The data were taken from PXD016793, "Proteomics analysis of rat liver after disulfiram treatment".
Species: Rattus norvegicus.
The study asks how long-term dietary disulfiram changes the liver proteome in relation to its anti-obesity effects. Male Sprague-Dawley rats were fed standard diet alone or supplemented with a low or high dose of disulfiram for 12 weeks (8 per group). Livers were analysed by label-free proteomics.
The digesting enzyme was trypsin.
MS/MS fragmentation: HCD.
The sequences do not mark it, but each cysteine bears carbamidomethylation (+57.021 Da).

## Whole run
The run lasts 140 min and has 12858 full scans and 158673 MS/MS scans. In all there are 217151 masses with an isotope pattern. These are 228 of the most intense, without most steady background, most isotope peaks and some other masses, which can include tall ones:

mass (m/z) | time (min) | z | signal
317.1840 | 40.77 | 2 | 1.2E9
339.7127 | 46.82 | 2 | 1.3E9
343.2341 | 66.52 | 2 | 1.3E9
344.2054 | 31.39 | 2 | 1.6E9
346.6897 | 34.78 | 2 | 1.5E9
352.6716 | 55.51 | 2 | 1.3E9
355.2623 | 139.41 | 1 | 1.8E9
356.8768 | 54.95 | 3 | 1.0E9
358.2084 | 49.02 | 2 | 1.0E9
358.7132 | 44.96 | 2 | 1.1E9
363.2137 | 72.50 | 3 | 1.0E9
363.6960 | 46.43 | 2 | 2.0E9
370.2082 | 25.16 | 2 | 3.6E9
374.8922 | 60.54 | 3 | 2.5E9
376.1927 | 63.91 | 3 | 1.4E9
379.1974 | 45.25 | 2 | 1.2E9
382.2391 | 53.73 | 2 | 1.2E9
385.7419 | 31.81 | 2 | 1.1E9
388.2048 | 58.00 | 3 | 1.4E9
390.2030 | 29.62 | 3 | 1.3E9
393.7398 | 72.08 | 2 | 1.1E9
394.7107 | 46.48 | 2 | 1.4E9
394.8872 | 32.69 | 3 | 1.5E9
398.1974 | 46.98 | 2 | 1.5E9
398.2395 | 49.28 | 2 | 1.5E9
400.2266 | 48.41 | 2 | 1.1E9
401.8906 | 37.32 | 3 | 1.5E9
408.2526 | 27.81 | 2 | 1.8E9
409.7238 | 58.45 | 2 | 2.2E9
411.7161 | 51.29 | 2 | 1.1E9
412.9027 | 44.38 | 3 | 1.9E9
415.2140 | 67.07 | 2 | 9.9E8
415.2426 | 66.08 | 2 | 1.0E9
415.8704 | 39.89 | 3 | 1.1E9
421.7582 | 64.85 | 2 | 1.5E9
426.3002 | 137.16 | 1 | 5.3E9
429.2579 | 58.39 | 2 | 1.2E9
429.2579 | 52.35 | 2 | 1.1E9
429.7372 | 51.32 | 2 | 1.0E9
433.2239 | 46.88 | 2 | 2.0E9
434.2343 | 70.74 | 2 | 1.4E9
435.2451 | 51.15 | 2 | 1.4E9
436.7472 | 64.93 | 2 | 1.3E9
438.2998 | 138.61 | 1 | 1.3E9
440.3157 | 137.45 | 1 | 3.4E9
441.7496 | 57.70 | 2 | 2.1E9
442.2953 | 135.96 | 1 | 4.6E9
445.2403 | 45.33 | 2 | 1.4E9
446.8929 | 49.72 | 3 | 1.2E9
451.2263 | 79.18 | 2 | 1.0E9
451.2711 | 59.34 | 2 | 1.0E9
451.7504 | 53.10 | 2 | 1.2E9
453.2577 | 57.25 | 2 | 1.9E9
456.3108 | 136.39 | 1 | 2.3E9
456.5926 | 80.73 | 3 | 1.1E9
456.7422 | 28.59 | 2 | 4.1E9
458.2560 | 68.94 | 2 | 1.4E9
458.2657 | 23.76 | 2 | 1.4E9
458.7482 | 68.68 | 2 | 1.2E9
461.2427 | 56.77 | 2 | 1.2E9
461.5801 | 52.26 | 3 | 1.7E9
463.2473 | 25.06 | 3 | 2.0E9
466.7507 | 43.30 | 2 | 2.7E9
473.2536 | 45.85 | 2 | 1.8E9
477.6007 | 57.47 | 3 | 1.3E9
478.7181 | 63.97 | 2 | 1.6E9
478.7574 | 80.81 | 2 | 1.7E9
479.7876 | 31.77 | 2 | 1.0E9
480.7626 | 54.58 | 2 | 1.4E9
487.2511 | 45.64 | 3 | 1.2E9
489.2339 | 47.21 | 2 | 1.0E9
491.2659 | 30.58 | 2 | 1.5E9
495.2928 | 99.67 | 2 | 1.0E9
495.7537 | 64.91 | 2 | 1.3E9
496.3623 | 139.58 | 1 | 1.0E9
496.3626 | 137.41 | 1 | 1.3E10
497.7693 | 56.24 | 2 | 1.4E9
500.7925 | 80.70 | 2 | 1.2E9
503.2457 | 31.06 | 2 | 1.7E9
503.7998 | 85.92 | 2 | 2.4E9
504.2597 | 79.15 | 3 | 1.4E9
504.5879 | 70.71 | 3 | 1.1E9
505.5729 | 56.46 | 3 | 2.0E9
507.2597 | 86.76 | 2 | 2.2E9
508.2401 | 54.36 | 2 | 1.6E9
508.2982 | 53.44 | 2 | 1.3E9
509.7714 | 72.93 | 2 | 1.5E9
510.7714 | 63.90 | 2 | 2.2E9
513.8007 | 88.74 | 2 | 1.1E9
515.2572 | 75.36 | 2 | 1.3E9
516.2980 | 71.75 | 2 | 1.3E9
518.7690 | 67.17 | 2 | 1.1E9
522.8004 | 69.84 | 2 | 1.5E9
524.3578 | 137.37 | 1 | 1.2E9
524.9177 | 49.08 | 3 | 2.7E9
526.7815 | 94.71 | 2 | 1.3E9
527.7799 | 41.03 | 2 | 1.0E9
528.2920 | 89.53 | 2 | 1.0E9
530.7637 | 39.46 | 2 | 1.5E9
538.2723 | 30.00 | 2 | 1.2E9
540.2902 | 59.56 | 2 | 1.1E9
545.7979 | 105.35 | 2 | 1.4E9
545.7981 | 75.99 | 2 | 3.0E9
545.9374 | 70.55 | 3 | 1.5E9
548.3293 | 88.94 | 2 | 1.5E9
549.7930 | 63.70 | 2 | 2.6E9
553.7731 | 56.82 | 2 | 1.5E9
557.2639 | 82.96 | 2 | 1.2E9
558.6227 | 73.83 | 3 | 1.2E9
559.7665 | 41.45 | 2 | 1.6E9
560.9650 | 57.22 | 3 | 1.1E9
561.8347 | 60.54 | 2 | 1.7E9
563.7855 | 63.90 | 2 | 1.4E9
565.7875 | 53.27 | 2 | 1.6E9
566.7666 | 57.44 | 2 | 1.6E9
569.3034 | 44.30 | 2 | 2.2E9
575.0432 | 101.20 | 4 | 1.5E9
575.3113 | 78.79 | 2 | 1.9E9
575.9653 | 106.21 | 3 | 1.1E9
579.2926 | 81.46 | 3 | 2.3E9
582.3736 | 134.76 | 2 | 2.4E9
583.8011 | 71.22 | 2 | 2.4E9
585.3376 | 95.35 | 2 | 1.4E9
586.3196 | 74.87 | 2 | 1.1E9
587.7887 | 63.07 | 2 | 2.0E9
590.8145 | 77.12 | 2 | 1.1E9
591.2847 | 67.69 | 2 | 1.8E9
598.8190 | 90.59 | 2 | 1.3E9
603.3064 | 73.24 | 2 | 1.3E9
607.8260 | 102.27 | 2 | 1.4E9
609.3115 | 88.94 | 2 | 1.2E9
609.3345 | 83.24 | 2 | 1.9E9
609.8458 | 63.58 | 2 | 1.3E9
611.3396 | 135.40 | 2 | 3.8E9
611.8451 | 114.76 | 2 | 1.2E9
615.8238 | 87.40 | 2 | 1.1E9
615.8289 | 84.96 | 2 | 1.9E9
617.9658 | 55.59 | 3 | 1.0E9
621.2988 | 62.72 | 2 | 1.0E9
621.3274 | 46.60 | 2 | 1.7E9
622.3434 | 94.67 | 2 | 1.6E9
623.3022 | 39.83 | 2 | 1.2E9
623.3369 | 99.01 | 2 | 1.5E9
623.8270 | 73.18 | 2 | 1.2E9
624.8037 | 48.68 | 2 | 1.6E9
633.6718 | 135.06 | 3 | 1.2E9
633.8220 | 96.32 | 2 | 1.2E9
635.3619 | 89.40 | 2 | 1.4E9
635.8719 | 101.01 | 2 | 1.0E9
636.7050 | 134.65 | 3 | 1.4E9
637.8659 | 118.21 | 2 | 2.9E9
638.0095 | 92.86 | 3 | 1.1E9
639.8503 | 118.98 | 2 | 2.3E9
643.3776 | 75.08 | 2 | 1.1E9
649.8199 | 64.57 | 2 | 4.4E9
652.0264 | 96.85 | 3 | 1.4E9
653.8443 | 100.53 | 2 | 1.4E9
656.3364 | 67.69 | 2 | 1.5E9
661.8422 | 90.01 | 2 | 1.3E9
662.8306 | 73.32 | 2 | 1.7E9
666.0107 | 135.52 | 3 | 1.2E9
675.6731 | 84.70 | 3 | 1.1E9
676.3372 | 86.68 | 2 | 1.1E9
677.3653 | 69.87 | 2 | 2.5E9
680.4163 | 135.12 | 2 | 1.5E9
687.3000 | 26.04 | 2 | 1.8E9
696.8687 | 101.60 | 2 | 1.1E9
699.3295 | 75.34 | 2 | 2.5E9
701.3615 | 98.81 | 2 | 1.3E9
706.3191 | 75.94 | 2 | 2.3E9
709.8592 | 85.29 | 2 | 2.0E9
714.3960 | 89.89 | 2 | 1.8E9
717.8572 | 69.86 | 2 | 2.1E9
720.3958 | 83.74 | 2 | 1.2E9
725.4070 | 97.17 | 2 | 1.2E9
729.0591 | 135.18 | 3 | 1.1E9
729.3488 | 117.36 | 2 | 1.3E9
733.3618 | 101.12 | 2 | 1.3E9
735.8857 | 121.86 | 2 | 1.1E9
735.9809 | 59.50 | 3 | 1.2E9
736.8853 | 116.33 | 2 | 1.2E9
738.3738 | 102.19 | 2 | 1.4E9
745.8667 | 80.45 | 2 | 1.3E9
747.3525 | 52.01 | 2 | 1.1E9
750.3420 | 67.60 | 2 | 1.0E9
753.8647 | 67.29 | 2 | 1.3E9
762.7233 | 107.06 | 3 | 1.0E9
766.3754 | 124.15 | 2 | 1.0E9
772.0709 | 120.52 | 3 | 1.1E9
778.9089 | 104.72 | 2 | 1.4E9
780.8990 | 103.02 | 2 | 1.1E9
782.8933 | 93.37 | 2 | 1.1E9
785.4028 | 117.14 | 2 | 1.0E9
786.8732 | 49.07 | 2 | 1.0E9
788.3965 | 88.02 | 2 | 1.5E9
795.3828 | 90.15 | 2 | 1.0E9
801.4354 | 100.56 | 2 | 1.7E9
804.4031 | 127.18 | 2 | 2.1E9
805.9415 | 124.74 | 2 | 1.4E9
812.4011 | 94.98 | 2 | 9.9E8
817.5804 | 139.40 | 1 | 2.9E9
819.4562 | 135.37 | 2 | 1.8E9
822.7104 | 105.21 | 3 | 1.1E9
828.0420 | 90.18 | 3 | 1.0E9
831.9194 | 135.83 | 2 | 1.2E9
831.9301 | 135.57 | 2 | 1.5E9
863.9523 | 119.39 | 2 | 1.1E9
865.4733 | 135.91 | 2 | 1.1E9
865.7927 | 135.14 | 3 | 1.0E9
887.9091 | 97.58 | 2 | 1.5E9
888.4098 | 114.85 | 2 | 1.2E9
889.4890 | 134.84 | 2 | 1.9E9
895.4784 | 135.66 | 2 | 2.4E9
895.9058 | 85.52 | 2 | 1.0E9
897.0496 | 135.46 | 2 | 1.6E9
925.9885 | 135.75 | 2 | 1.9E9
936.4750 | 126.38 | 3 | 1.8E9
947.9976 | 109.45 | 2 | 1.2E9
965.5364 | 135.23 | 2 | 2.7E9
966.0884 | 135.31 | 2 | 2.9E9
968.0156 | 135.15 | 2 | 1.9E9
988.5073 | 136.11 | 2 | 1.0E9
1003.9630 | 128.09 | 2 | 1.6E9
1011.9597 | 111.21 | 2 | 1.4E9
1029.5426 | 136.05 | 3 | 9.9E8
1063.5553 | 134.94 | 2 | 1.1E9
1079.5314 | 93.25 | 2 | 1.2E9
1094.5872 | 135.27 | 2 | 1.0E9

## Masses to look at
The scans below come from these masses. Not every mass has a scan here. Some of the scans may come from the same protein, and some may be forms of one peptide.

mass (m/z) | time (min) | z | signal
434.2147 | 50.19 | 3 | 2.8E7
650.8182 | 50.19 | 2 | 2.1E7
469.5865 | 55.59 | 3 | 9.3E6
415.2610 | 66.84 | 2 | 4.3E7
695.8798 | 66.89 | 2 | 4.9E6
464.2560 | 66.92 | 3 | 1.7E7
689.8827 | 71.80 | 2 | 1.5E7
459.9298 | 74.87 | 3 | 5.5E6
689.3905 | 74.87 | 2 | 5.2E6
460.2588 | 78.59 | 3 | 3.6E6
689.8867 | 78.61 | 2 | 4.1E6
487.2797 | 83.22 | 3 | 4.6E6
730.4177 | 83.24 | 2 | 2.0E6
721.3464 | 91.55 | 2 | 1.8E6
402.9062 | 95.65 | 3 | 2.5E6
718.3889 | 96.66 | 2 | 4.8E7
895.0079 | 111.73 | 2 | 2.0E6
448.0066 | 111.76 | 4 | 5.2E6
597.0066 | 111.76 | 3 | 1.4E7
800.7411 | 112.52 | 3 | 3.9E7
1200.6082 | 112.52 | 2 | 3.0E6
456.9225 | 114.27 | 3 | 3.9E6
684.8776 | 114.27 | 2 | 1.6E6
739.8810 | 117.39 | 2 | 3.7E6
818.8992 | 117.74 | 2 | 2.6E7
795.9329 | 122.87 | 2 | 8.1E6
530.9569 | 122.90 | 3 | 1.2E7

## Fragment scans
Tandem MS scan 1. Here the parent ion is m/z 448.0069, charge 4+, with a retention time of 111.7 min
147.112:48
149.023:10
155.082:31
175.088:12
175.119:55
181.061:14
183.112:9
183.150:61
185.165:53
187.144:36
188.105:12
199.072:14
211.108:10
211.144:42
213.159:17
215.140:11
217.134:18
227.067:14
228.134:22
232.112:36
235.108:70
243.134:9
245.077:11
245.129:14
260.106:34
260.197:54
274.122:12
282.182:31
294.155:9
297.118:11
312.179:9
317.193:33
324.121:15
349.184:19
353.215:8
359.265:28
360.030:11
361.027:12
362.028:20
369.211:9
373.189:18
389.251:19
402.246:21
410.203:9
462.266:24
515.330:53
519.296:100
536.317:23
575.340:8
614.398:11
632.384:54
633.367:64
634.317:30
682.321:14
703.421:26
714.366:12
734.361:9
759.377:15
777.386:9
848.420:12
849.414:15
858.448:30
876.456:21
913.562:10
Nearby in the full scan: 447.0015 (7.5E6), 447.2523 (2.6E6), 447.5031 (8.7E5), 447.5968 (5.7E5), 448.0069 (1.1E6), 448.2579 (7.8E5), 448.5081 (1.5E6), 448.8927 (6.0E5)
Assignments: 147.112 [y1 +K] | 260.197 [y2 +L] | 359.265 [y3 +V] | 519.296 [y4 +C] | 632.384 [y5 +L] | 703.421 [y6 +A] | 913.562 [y8 +PL] | 575.340 [y10 2+ +HV] | 245.077 [b2 +ED] | 777.386 [b7] | 876.456 [b8 +V] | 227.067 [b2-H2O] | 324.121 [b3-H2O] | 759.377 [b7-H2O] | 858.448 [b8-H2O] | 282.182 [int. PLA] | 294.155 [int. GHV] | 373.189 [int. LCV]
Proposed peptide: EDPLKGHVPLALCVLK 0.99

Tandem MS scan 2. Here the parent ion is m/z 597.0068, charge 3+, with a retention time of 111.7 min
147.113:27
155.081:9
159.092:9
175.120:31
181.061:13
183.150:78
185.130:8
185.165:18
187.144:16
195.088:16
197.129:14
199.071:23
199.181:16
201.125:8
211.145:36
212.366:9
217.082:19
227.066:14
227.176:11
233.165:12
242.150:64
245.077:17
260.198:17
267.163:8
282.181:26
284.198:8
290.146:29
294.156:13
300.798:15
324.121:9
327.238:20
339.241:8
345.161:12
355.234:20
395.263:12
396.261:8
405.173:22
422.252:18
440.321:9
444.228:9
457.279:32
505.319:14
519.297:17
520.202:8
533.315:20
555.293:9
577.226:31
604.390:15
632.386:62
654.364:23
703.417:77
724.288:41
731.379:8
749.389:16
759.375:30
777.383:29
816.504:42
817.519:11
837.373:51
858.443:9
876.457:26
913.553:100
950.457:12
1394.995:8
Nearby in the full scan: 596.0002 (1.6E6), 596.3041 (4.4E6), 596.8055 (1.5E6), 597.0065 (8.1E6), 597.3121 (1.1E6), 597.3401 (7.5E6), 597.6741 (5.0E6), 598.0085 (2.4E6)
The same neutral mass as scan 1, at another charge and at about the same time. Shared peaks include that scan's b7, b8, y1, y2, y4, y5, y6 and y8.
Assignments: 147.113 [y1 +K] | 260.198 [y2 +L] | 519.297 [y4 +CV] | 632.386 [y5 +L] | 703.417 [y6 +A] | 816.504 [y7 +L] | 913.553 [y8 +P] | 457.279 [y8 2+] | 245.077 [b2 +ED] | 777.383 [b7] | 876.457 [b8 +V] | 227.066 [b2-H2O] | 324.121 [b3-H2O] | 759.375 [b7-H2O] | 858.443 [b8-H2O] | 217.082 [a2] | 749.389 [a7] | 282.181 [int. PLA] | 294.156 [int. GHV] | 339.241 [int. PLK] | 345.161 [int. ALC] | 395.263 [int. PLAL] | 396.261 [int. PLKG] | 422.252 [int. KGHV] | 444.228 [int. ALCV] | 533.315 [int. PLKGH] | 555.293 [int. PLALC] | 654.364 [int. PLALCV]
Proposed peptide: EDPLKGHVPLALCVLK 0.99

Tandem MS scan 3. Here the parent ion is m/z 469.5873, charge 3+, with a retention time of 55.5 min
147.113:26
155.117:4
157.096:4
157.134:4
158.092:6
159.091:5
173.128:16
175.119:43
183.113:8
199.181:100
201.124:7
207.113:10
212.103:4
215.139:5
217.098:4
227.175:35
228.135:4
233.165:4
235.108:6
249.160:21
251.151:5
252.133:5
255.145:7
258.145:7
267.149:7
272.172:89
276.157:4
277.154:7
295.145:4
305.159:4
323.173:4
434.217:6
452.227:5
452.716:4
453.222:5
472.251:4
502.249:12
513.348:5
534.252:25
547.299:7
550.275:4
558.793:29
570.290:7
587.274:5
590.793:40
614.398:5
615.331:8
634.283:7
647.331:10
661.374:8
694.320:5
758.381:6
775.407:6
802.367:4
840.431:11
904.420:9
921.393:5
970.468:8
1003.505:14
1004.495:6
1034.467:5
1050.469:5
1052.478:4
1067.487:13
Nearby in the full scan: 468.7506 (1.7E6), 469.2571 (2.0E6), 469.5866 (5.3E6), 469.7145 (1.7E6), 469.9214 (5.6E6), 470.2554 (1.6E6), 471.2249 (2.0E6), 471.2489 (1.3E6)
Assignments: 147.113 [y1 +K] | 276.157 [y2 +E] | 212.103 [y3 2+ +M[Oxidation]] | 634.283 [y5 +PN] | 904.420 [y7 +NR] | 452.716 [y7 2+] | 1067.487 [y8 +Y] | 534.252 [y8 2+] | 590.793 [y9 2+ +I] | 647.331 [y10 2+ +L] | 227.175 [b2 +LL] | 258.145 [y2-H2O] | 570.290 [y5-CH4SO] | 840.431 [y7-CH4SO] | 1050.469 [y8-NH3] | 502.249 [y8-CH4SO 2+] | 558.793 [y9-CH4SO 2+] | 615.331 [y10-CH4SO 2+] | 199.181 [a2] | 434.217 [int. YNR] | 547.299 [int. IYNR] | 453.222 [y7 2+ iso1]
Proposed peptide: LLIYNRPNM[Oxidation]EK 0.99

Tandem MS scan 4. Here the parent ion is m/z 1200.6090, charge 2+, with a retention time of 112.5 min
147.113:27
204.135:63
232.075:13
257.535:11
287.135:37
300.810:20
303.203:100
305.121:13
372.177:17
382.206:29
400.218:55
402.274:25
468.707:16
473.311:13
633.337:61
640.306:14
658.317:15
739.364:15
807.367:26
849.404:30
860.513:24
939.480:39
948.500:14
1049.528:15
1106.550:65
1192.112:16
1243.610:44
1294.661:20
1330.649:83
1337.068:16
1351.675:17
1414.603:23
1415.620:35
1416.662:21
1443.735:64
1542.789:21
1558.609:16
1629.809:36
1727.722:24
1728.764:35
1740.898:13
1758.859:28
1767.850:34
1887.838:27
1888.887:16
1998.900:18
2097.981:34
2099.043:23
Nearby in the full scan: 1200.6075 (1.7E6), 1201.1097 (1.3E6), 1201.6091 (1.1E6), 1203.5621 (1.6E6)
Assignments: 147.113 [y1 +K] | 204.135 [y2 +G] | 303.203 [y3 +V] | 402.274 [y4 +V] | 473.311 [y5 +A] | 633.337 [y6 +C] | 849.404 [y8 +TD] | 948.500 [y9 +V] | 1049.528 [y10 +T] | 1106.550 [y11 +G] | 1243.610 [y12 +H] | 1330.649 [y13 +S] | 1443.735 [y14 +L] | 1542.789 [y15 +V] | 1629.809 [y16 +S] | 1758.859 [y17 +E] | 400.218 [b5] | 1294.661 [b13] | 1351.675 [b14 +G] | 1767.850 [b18] | 2097.981 [b21 +CAV] | 382.206 [b5-H2O] | 939.480 [b10-H2O] | 1192.112 [prec-NH3 2+] | 232.075 [int. CA] | 287.135 [int. SAGA] | 372.177 [int. IEE]
Proposed peptide: ISAGAIEESVLSHGTVTDCAVVGK 0.99

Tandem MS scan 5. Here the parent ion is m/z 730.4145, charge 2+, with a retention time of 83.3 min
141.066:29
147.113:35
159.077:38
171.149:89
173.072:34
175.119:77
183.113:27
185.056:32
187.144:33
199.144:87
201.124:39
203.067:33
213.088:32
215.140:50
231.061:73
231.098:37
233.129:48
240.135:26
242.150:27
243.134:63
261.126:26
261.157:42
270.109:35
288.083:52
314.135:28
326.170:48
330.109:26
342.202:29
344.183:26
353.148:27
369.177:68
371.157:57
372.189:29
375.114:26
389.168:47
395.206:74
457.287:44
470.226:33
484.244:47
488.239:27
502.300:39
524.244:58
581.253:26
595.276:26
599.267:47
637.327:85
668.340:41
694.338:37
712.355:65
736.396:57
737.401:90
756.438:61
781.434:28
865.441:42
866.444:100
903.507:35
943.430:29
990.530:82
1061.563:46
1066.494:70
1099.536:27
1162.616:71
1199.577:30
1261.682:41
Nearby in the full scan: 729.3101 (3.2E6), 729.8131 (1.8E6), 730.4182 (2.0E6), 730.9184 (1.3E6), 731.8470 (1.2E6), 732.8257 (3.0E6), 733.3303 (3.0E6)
Assignments: 147.113 [y1 +K] | 457.287 [y4 +PGR] | 756.438 [y7 +GIE] | 903.507 [y8 +F] | 990.530 [y9 +S] | 1061.563 [y10 +A] | 1162.616 [y11 +T] | 1261.682 [y12 +V] | 199.144 [b2 +VV] | 171.149 [a2]
Proposed peptide: VVVTASFGIEPGRK 0.99

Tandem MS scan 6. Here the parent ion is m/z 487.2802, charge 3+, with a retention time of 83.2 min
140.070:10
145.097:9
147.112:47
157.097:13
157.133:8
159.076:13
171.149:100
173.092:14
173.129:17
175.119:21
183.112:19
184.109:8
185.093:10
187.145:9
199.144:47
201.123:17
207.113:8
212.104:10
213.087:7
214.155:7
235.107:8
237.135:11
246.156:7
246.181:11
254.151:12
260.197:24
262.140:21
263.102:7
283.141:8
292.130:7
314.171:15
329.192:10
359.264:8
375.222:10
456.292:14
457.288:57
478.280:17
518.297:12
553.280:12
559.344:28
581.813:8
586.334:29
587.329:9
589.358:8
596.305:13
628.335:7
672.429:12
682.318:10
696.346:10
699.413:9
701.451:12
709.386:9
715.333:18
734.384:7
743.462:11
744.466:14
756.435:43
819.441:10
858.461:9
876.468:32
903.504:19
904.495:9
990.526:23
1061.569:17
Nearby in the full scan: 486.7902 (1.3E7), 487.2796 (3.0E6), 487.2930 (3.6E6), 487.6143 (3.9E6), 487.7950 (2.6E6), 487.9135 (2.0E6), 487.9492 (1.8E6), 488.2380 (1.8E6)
The same neutral mass as scan 5, in a different charge state and at about the same time. The peaks in common include that scan's b2, y1, y4, y7, y8, y9 and y10.
Assignments: 147.112 [y1 +K] | 457.288 [y4 +PGR] | 586.334 [y5 +E] | 699.413 [y6 +I] | 756.435 [y7 +G] | 903.504 [y8 +F] | 990.526 [y9 +S] | 1061.569 [y10 +A] | 581.813 [y11 2+ +T] | 199.144 [b2 +VV] | 171.149 [a2] | 292.130 [int. SFG]
Proposed peptide: VVVTASFGIEPGRK 0.99
Looks chimeric with: QTALAELVK, 2+, precursor 486.79. Ions: 246.181 [y2] | 359.264 [y3] | 559.344 [y5] | 672.429 [y6] | 743.462 [y7]

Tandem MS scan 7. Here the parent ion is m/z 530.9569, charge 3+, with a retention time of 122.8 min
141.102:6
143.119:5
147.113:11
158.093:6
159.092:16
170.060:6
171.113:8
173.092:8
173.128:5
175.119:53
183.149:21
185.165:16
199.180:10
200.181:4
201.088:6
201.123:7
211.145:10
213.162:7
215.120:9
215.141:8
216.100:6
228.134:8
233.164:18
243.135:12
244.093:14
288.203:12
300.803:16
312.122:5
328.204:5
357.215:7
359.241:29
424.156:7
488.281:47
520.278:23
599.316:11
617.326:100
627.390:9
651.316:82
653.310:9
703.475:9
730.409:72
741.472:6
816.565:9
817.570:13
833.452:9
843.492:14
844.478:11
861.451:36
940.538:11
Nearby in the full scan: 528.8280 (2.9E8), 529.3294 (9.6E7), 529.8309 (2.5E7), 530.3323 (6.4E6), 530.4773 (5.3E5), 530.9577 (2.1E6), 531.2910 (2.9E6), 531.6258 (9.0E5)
Assignments: 175.119 [y1 +R] | 288.203 [y2 +L] | 359.241 [y3 +A] | 488.281 [y4 +E] | 617.326 [y5 +E] | 730.409 [y6 +L] | 843.492 [y7 +L] | 940.538 [y8 +P] | 357.215 [b3 +KVE] | 520.278 [b4 +Y] | 651.316 [b5 +M] | 861.451 [b7 +PL] | 158.093 [y1-NH3] | 599.316 [y5-H2O] | 211.145 [b2-NH3] | 173.092 [int. EA-CO] | 201.088 [int. EA] | 215.141 [int. LE-CO] | 243.135 [int. LE] | 424.156 [int. EYM]
Proposed peptide: KVEYMPLLEEALR 0.99

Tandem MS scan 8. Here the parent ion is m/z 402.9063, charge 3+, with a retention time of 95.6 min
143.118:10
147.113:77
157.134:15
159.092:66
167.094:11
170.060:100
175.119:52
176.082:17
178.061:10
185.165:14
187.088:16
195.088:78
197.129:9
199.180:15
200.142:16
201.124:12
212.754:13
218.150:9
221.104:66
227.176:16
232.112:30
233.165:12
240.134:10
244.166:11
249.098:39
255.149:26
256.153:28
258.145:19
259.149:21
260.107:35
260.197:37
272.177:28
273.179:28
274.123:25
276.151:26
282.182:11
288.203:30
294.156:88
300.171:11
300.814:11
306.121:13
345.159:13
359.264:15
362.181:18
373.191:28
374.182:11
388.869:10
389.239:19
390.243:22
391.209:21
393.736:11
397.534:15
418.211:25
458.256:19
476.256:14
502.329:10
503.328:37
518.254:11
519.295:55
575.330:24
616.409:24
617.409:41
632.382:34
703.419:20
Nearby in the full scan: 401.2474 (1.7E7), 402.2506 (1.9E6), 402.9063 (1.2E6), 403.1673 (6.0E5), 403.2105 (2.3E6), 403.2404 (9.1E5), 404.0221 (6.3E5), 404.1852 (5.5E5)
Compared with scan 1, this peptide measures about 582.30 Da lighter. The peaks in common include that scan's y1, y2, y3, y4, y5 and y6. Shifted by that mass: that scan's b7 to 195.088 (b2 here), b8 to 294.156 (b3 here).
Assignments: 147.113 [y1 +K] | 260.197 [y2 +L] | 359.264 [y3 +V] | 519.295 [y4 +C] | 632.382 [y5 +L] | 703.419 [y6 +A] | 195.088 [b2 +GH] | 294.156 [b3 +V] | 391.209 [b4 +P] | 575.330 [b6 +LA] | 167.094 [a2] | 282.182 [int. PLA] | 345.159 [int. ALC] | 373.191 [int. LCV]
Proposed peptide: GHVPLALCVLK 0.99

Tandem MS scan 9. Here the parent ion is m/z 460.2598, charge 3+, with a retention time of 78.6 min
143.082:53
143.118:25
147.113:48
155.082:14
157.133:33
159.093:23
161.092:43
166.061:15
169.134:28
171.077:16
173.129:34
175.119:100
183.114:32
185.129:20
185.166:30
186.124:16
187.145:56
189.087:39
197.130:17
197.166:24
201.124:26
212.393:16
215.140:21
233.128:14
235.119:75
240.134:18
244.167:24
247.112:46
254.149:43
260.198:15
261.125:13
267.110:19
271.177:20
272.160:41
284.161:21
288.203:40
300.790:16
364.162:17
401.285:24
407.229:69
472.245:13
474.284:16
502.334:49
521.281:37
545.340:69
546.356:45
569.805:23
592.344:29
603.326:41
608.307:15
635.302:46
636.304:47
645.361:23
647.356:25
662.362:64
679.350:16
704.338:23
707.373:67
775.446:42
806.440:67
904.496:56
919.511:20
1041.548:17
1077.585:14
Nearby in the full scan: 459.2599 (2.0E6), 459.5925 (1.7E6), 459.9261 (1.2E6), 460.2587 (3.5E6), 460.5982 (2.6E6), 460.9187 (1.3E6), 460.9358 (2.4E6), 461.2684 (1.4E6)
Assignments: 147.113 [y1 +K] | 407.229 [y3 +PY] | 592.344 [y5 +GK] | 707.373 [y6 +N[Deamidated]] | 806.440 [y7 +V] | 1077.585 [y10 +SAL] | 189.087 [b2 +ST] | 171.077 [b2-H2O] | 284.161 [b3-H2O] | 161.092 [a2] | 254.149 [int. LSA-H2O] | 272.160 [int. LSA]
Proposed peptide: STLSALVN[Deamidated]GKPYK 0.99

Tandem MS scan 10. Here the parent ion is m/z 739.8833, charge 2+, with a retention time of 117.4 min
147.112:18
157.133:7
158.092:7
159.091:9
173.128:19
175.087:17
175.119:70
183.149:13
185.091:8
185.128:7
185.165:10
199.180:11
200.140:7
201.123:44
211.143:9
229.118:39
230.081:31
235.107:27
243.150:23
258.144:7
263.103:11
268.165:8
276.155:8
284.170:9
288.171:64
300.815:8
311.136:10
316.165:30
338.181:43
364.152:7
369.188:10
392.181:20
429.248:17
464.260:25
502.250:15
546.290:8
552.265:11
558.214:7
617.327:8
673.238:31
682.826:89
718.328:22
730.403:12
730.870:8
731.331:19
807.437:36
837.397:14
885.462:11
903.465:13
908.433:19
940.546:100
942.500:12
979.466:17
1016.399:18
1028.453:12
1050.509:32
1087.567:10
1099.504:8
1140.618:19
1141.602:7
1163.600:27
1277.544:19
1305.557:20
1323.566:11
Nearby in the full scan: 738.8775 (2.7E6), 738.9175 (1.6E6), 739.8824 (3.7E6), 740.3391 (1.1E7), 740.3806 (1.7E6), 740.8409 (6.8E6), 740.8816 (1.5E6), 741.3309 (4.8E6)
Relative to scan 7, the neutral mass is about 112.10 Da lighter. The peaks in common include that scan's y1, y5, y6 and y8.
Assignments: 175.119 [y1 +R] | 617.327 [y5] | 730.403 [y6 +L] | 940.546 [y8 +PL] | 1087.567 [y9 +M[Oxidation]] | 229.118 [b2 +VE] | 392.181 [b3 +Y] | 158.092 [y1-NH3] | 201.123 [a2] | 730.870 [prec-H2O 2+]
Proposed peptide: VEYM[Oxidation]PLLEEALR 0.99

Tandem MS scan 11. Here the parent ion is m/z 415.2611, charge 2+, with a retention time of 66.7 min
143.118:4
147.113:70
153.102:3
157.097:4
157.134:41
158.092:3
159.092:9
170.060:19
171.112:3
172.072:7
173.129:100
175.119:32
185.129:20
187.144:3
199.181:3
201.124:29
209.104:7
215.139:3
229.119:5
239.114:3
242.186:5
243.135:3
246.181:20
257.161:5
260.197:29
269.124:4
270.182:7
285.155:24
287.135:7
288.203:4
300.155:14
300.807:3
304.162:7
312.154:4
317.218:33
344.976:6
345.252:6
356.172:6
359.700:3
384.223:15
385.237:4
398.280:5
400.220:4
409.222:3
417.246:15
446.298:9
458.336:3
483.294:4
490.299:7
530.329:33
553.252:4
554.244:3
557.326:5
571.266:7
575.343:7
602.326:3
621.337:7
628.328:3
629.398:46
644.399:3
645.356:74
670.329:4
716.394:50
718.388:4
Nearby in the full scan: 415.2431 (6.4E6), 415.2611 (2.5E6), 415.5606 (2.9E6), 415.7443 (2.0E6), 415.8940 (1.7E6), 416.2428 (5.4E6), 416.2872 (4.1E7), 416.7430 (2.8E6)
Assignments: 147.113 [y1 +K] | 246.181 [y2 +V] | 345.252 [y3 +V] | 458.336 [y4 +I] | 629.398 [y6 +GN] | 201.124 [b2 +SL] | 173.129 [a2] | 285.155 [int. LGN] | 384.223 [int. GNIV]
Proposed peptide: SLGNIVVK 0.80; alternatively ISVIIER 0.15
Looks chimeric with: FAHTNVESLVK, 3+, precursor 415.56. Ions: 356.172 [b3] | 446.298 [y4] | 571.266 [b5] | 575.343 [y5] | 670.329 [b6]

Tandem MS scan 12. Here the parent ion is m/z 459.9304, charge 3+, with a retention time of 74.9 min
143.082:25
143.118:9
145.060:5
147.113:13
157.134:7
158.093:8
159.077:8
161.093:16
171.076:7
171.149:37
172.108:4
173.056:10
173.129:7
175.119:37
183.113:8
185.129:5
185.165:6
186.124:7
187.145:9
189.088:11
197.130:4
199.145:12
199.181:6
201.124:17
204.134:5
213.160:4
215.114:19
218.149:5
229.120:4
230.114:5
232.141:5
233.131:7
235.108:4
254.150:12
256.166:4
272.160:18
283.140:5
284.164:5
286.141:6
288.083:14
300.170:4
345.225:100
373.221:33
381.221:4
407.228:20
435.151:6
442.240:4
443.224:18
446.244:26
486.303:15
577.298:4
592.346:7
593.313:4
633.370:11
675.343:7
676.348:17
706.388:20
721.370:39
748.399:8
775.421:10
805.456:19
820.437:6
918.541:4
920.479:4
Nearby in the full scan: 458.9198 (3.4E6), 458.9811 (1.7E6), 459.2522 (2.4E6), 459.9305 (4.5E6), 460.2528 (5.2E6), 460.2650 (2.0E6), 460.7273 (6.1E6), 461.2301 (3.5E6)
Against scan 9, the neutral mass is about 0.99 Da lighter. The peaks in common include scan 9's b2, y1, y3 and y5. Moved by the same mass: scan 9's y6 to 706.388, y7 to 805.456.
Assignments: 147.113 [y1 +K] | 407.228 [y3 +PY] | 592.346 [y5 +GK] | 706.388 [y6 +N] | 805.456 [y7 +V] | 918.541 [y8 +L] | 189.088 [b2 +ST] | 171.076 [b2-H2O] | 284.164 [b3-H2O] | 161.093 [a2]
Proposed peptide: STLSALVNGKPYK 0.99

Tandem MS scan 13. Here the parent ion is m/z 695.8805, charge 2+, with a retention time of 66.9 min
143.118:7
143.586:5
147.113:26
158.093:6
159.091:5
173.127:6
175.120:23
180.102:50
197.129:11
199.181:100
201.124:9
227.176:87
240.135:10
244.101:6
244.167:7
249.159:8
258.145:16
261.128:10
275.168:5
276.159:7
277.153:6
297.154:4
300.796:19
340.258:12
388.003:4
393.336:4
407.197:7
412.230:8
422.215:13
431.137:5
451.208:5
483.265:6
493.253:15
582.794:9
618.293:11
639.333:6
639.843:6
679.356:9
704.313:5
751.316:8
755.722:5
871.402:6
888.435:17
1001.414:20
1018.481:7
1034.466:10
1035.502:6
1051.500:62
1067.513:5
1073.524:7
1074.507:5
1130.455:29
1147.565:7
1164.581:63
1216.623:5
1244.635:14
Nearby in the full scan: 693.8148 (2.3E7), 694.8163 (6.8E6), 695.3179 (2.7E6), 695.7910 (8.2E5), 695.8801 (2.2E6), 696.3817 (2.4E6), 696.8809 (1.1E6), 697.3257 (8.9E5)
Relative to scan 3, the neutral mass is about 15.99 Da lighter. The peaks in common include that scan's b2, y1 and y2. Shifted by that mass, divided by the ion's charge: scan 3's y5 to 618.293, y7 to 888.435, y8 to 1051.500, y9 2+ to 582.794, y10 2+ to 639.333.
Assignments: 147.113 [y1 +K] | 276.159 [y2 +E] | 407.197 [y3 +M] | 618.293 [y5 +PN] | 888.435 [y7 +NR] | 1051.500 [y8 +Y] | 1164.581 [y9 +I] | 582.794 [y9 2+] | 639.333 [y10 2+ +L] | 227.176 [b2 +LL] | 340.258 [b3 +I] | 1244.635 [b10] | 258.145 [y2-H2O] | 871.402 [y7-NH3] | 1034.466 [y8-NH3] | 1147.565 [y9-NH3] | 199.181 [a2] | 249.159 [int. IY-CO] | 277.153 [int. IY]
Proposed peptide: LLIYNRPNMEK 0.99

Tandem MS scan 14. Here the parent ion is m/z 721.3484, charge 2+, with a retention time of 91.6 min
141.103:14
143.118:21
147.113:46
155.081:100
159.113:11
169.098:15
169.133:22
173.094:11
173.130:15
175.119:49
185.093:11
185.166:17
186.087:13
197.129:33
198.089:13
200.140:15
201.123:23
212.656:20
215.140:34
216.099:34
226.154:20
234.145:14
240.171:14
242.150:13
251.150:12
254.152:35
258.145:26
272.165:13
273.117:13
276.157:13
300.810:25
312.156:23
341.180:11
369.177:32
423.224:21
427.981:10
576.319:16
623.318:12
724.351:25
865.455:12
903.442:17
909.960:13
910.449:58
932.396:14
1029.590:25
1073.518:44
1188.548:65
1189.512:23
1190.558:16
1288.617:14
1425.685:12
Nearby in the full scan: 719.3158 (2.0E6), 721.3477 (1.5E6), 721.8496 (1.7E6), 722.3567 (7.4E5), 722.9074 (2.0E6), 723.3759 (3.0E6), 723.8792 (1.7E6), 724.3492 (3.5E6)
Assignments: 147.113 [y1 +K] | 276.157 [y2 +E] | 423.224 [y3 +F] | 724.351 [y6 +TAE] | 910.449 [y8 +SV] | 1073.518 [y9 +Y] | 1188.548 [y10 +D] | 155.081 [b2 +GP] | 254.152 [b3 +V] | 369.177 [b4 +D] | 258.145 [y2-H2O] | 226.154 [a3] | 341.180 [a4] | 169.133 [int. PV-CO] | 173.094 [int. TA] | 173.130 [int. VT-CO] | 197.129 [int. PV] | 201.123 [int. VT] | 312.156 [int. PVD]
Proposed peptide: GPVDYSVTAEFEK 0.99

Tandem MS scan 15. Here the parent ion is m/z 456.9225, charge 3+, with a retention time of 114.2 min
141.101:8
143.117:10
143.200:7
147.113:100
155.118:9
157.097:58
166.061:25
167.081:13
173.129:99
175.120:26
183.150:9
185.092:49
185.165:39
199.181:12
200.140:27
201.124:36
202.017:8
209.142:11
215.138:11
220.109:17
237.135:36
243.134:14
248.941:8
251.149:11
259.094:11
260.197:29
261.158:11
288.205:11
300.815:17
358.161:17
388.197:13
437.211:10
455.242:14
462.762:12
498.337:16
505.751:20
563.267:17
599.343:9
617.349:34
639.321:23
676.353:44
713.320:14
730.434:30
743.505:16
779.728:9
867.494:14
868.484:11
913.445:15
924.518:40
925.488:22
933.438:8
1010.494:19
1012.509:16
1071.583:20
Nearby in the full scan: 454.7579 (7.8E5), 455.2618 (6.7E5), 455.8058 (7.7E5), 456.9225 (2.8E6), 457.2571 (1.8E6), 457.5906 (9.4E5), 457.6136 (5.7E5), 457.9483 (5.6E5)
Assignments: 147.113 [y1 +K] | 260.197 [y2 +L] | 617.349 [y5 +EEV] | 730.434 [y6 +I] | 867.494 [y7 +H] | 924.518 [y8 +G] | 462.762 [y8 2+] | 1071.583 [y9 +F] | 185.092 [b2 +PS] | 639.321 [b6] | 1010.494 [b9 +IEE] | 505.751 [b9 2+] | 599.343 [y5-H2O] | 167.081 [b2-H2O] | 157.097 [a2] | 358.161 [int. EEV] | 455.242 [int. IFGH]
Proposed peptide: PSIFGHIEEVLK 0.99

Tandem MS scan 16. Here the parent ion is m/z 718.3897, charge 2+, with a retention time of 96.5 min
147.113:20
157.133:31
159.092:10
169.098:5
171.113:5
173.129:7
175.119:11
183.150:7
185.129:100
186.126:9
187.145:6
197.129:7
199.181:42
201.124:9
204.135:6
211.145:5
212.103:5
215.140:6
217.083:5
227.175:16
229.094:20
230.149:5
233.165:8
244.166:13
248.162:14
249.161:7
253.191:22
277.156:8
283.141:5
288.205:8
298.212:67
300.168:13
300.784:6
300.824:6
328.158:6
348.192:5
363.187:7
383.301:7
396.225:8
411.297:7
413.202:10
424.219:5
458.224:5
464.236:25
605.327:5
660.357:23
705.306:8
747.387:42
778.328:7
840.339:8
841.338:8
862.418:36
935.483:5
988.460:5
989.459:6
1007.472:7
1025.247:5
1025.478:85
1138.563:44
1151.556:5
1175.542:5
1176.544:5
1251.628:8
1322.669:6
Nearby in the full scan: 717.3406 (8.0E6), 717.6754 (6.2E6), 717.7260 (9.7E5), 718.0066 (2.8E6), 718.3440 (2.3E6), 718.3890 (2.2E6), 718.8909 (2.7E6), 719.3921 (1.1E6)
Assignments: 147.113 [y1 +K] | 248.162 [y2 +T] | 363.187 [y3 +D] | 464.236 [y4 +T] | 660.357 [y6 +PV] | 747.387 [y7 +S] | 862.418 [y8 +D] | 1025.478 [y9 +Y] | 1138.563 [y10 +I] | 185.129 [b2 +IA] | 298.212 [b3 +I] | 411.297 [b4 +I] | 230.149 [y2-H2O] | 1007.472 [y9-H2O] | 157.133 [a2] | 383.301 [a4] | 173.129 [int. VT-CO] | 197.129 [int. PV] | 199.181 [int. II-CO] | 201.124 [int. VT] | 217.083 [int. TD] | 227.175 [int. II] | 249.161 [int. IY-CO] | 277.156 [int. IY] | 413.202 [int. PVTD]
Proposed peptide: IAIIYDSPVTDTK 0.99

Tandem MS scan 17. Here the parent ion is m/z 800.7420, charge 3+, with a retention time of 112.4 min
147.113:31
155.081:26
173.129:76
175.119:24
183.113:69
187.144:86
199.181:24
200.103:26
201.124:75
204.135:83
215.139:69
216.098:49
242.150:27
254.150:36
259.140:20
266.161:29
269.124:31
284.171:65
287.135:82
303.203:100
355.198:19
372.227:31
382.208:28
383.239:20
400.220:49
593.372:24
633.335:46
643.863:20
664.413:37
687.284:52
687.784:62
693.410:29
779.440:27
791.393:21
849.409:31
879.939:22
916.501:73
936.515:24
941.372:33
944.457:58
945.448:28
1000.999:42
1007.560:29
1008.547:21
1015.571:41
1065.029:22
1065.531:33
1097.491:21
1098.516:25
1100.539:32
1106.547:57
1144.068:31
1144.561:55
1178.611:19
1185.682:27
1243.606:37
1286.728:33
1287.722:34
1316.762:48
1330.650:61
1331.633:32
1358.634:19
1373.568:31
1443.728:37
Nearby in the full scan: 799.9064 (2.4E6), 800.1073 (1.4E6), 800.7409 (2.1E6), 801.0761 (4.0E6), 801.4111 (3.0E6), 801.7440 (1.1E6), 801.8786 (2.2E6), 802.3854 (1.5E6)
Same neutral mass as scan 4, in a different charge state and at about the same time. Shared peaks include that scan's y2, y3, y6, y8, y11, y12, y13 and y14.
Assignments: 147.113 [y1 +K] | 204.135 [y2 +G] | 303.203 [y3 +V] | 633.335 [y6 +CAV] | 849.409 [y8 +TD] | 1106.547 [y11 +GTV] | 1243.606 [y12 +H] | 1330.650 [y13 +S] | 1443.728 [y14 +L] | 879.939 [y17 2+ +ESV] | 944.457 [y18 2+ +E] | 1000.999 [y19 2+ +I] | 1065.029 [y21 2+ +GA] | 1100.539 [y22 2+ +A] | 1144.068 [y23 2+ +S] | 201.124 [b2 +IS] | 400.220 [b5 +AGA] | 183.113 [b2-H2O] | 254.150 [b3-H2O] | 382.208 [b5-H2O] | 173.129 [a2] | 200.103 [int. AGA] | 216.098 [int. SAG] | 242.150 [int. GAI] | 287.135 [int. SAGA] | 1065.531 [y21 2+ iso1] | 1144.561 [y23 2+ iso1]
Proposed peptide: ISAGAIEESVLSHGTVTDCAVVGK 0.99

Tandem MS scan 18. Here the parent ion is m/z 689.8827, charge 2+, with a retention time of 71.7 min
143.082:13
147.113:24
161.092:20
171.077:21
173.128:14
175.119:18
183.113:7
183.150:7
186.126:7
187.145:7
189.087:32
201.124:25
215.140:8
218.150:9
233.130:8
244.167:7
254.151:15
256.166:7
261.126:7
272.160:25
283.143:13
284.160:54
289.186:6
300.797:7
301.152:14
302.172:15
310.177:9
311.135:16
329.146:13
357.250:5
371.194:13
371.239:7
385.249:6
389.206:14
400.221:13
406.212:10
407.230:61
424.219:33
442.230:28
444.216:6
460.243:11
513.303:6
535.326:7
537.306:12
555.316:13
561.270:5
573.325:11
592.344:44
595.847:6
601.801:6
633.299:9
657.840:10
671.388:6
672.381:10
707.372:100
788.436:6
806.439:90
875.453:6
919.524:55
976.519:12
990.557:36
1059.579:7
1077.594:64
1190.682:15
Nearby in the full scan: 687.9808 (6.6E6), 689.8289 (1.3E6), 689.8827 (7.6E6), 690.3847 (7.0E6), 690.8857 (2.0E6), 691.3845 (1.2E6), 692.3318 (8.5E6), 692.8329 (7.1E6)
Same neutral mass as scan 9, in a different charge state, but 7 min earlier. The peaks in common include scan 9's b2, y1, y3, y5, y6, y7 and y10.
Assignments: 147.113 [y1 +K] | 310.177 [y2 +Y] | 407.230 [y3 +P] | 535.326 [y4 +K] | 592.344 [y5 +G] | 707.372 [y6 +N[Deamidated]] | 806.439 [y7 +V] | 919.524 [y8 +L] | 990.557 [y9 +A] | 1077.594 [y10 +S] | 1190.682 [y11 +L] | 595.847 [y11 2+] | 189.087 [b2 +ST] | 302.172 [b3 +L] | 389.206 [b4 +S] | 460.243 [b5 +A] | 573.325 [b6 +L] | 1059.579 [y10-H2O] | 171.077 [b2-H2O] | 284.160 [b3-H2O] | 371.194 [b4-H2O] | 442.230 [b5-H2O] | 555.316 [b6-H2O] | 161.092 [a2] | 173.128 [int. LS-CO] | 183.113 [int. LS-H2O] | 186.126 [int. GK] | 187.145 [int. TL-CO] | 201.124 [int. LS] | 215.140 [int. TL] | 233.130 [int. PY-CO] | 254.151 [int. LSA-H2O] | 261.126 [int. PY] | 272.160 [int. LSA] | 301.152 [int. N[Deamidated]GK] | 400.221 [int. VN[Deamidated]GK]
Proposed peptide: STLSALVN[Deamidated]GKPYK 0.99

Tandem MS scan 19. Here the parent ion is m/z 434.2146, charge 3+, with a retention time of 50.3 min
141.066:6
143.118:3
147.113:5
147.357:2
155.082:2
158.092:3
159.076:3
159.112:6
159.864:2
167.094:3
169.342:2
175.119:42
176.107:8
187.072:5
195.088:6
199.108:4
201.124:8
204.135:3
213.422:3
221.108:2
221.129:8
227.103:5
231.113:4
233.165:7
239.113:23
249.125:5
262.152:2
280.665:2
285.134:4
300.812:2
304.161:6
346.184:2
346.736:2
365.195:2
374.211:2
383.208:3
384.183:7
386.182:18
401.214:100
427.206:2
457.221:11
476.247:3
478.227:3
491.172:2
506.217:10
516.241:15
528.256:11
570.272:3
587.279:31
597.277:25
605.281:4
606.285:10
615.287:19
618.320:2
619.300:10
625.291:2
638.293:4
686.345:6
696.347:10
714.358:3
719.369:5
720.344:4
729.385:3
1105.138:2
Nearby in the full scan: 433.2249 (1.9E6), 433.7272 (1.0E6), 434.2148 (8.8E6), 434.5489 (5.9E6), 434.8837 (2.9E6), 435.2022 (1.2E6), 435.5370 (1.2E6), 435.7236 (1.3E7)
Assignments: 175.119 [y1 +R] | 304.161 [y2 +E] | 401.214 [y3 +P] | 516.241 [y4 +D] | 587.279 [y5 +A] | 686.345 [y6 +V] | 239.113 [b2 +TH] | 386.182 [b3 +F] | 457.221 [b4 +A] | 528.256 [b5 +A] | 615.287 [b6 +S] | 714.358 [b7 +V] | 158.092 [y1-NH3] | 383.208 [y3-H2O] | 384.183 [y3-NH3] | 285.134 [y5-H2O 2+] | 597.277 [b6-H2O] | 696.347 [b7-H2O] | 141.066 [int. AS-H2O] | 159.076 [int. AS] | 187.072 [int. AD] | 199.108 [int. PE-CO] | 227.103 [int. PE] | 427.206 [int. HFAA]
Proposed peptide: THFAASVADPER 0.99

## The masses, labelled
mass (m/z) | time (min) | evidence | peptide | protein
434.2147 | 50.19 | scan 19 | THFAASVADPER | Acss3
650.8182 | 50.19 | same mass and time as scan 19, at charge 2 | THFAASVADPER | Acss3
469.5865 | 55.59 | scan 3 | LLIYNRPNM[Oxidation]EK | Acss3
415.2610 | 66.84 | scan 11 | SLGNIVVK (uncertain) | Acss3, if the peptide is right
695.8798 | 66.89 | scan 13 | LLIYNRPNMEK | Acss3
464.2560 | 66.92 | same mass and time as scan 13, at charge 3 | LLIYNRPNMEK | Acss3
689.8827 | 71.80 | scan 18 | STLSALVN[Deamidated]GKPYK | Acss3
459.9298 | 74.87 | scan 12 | STLSALVNGKPYK | Acss3
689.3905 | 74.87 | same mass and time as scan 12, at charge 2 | STLSALVNGKPYK | Acss3
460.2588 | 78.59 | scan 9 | STLSALVN[Deamidated]GKPYK | Acss3
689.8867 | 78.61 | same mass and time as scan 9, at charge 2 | STLSALVN[Deamidated]GKPYK | Acss3
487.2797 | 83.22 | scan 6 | VVVTASFGIEPGRK | Acss3
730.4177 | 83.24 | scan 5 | VVVTASFGIEPGRK | Acss3
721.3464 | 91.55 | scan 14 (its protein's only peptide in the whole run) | GPVDYSVTAEFEK | Gpalpp1 (rests on one peptide)
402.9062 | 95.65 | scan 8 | GHVPLALCVLK | Acss3
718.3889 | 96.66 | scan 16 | IAIIYDSPVTDTK | Acss3
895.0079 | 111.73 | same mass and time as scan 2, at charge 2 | EDPLKGHVPLALCVLK | Acss3
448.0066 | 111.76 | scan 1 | EDPLKGHVPLALCVLK | Acss3
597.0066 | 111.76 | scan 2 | EDPLKGHVPLALCVLK | Acss3
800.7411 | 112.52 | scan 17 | ISAGAIEESVLSHGTVTDCAVVGK | Acss3
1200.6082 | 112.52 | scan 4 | ISAGAIEESVLSHGTVTDCAVVGK | Acss3
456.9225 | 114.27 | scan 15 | PSIFGHIEEVLK | Acss3
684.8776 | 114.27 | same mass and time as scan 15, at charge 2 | PSIFGHIEEVLK | Acss3
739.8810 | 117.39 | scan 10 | VEYM[Oxidation]PLLEEALR | Acss3
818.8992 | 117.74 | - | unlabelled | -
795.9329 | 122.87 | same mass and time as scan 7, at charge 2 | KVEYMPLLEEALR | Acss3
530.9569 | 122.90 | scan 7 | KVEYMPLLEEALR | Acss3

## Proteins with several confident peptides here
- Scans 1, 2, 3, 4, 5, 6, 7, 8, 9, 10, 12, 13, 15, 16, 17, 18 and 19: 11 peptides of Acyl-CoA synthetase short-chain family member 3, mitochondrial (Acss3, A0A0G2K047). These scans cover residues 60-71, 125-137, 214-239, 248-258, 562-601, 649-661 and 669-680 of its 683 residues. Scan 11 may belong here too.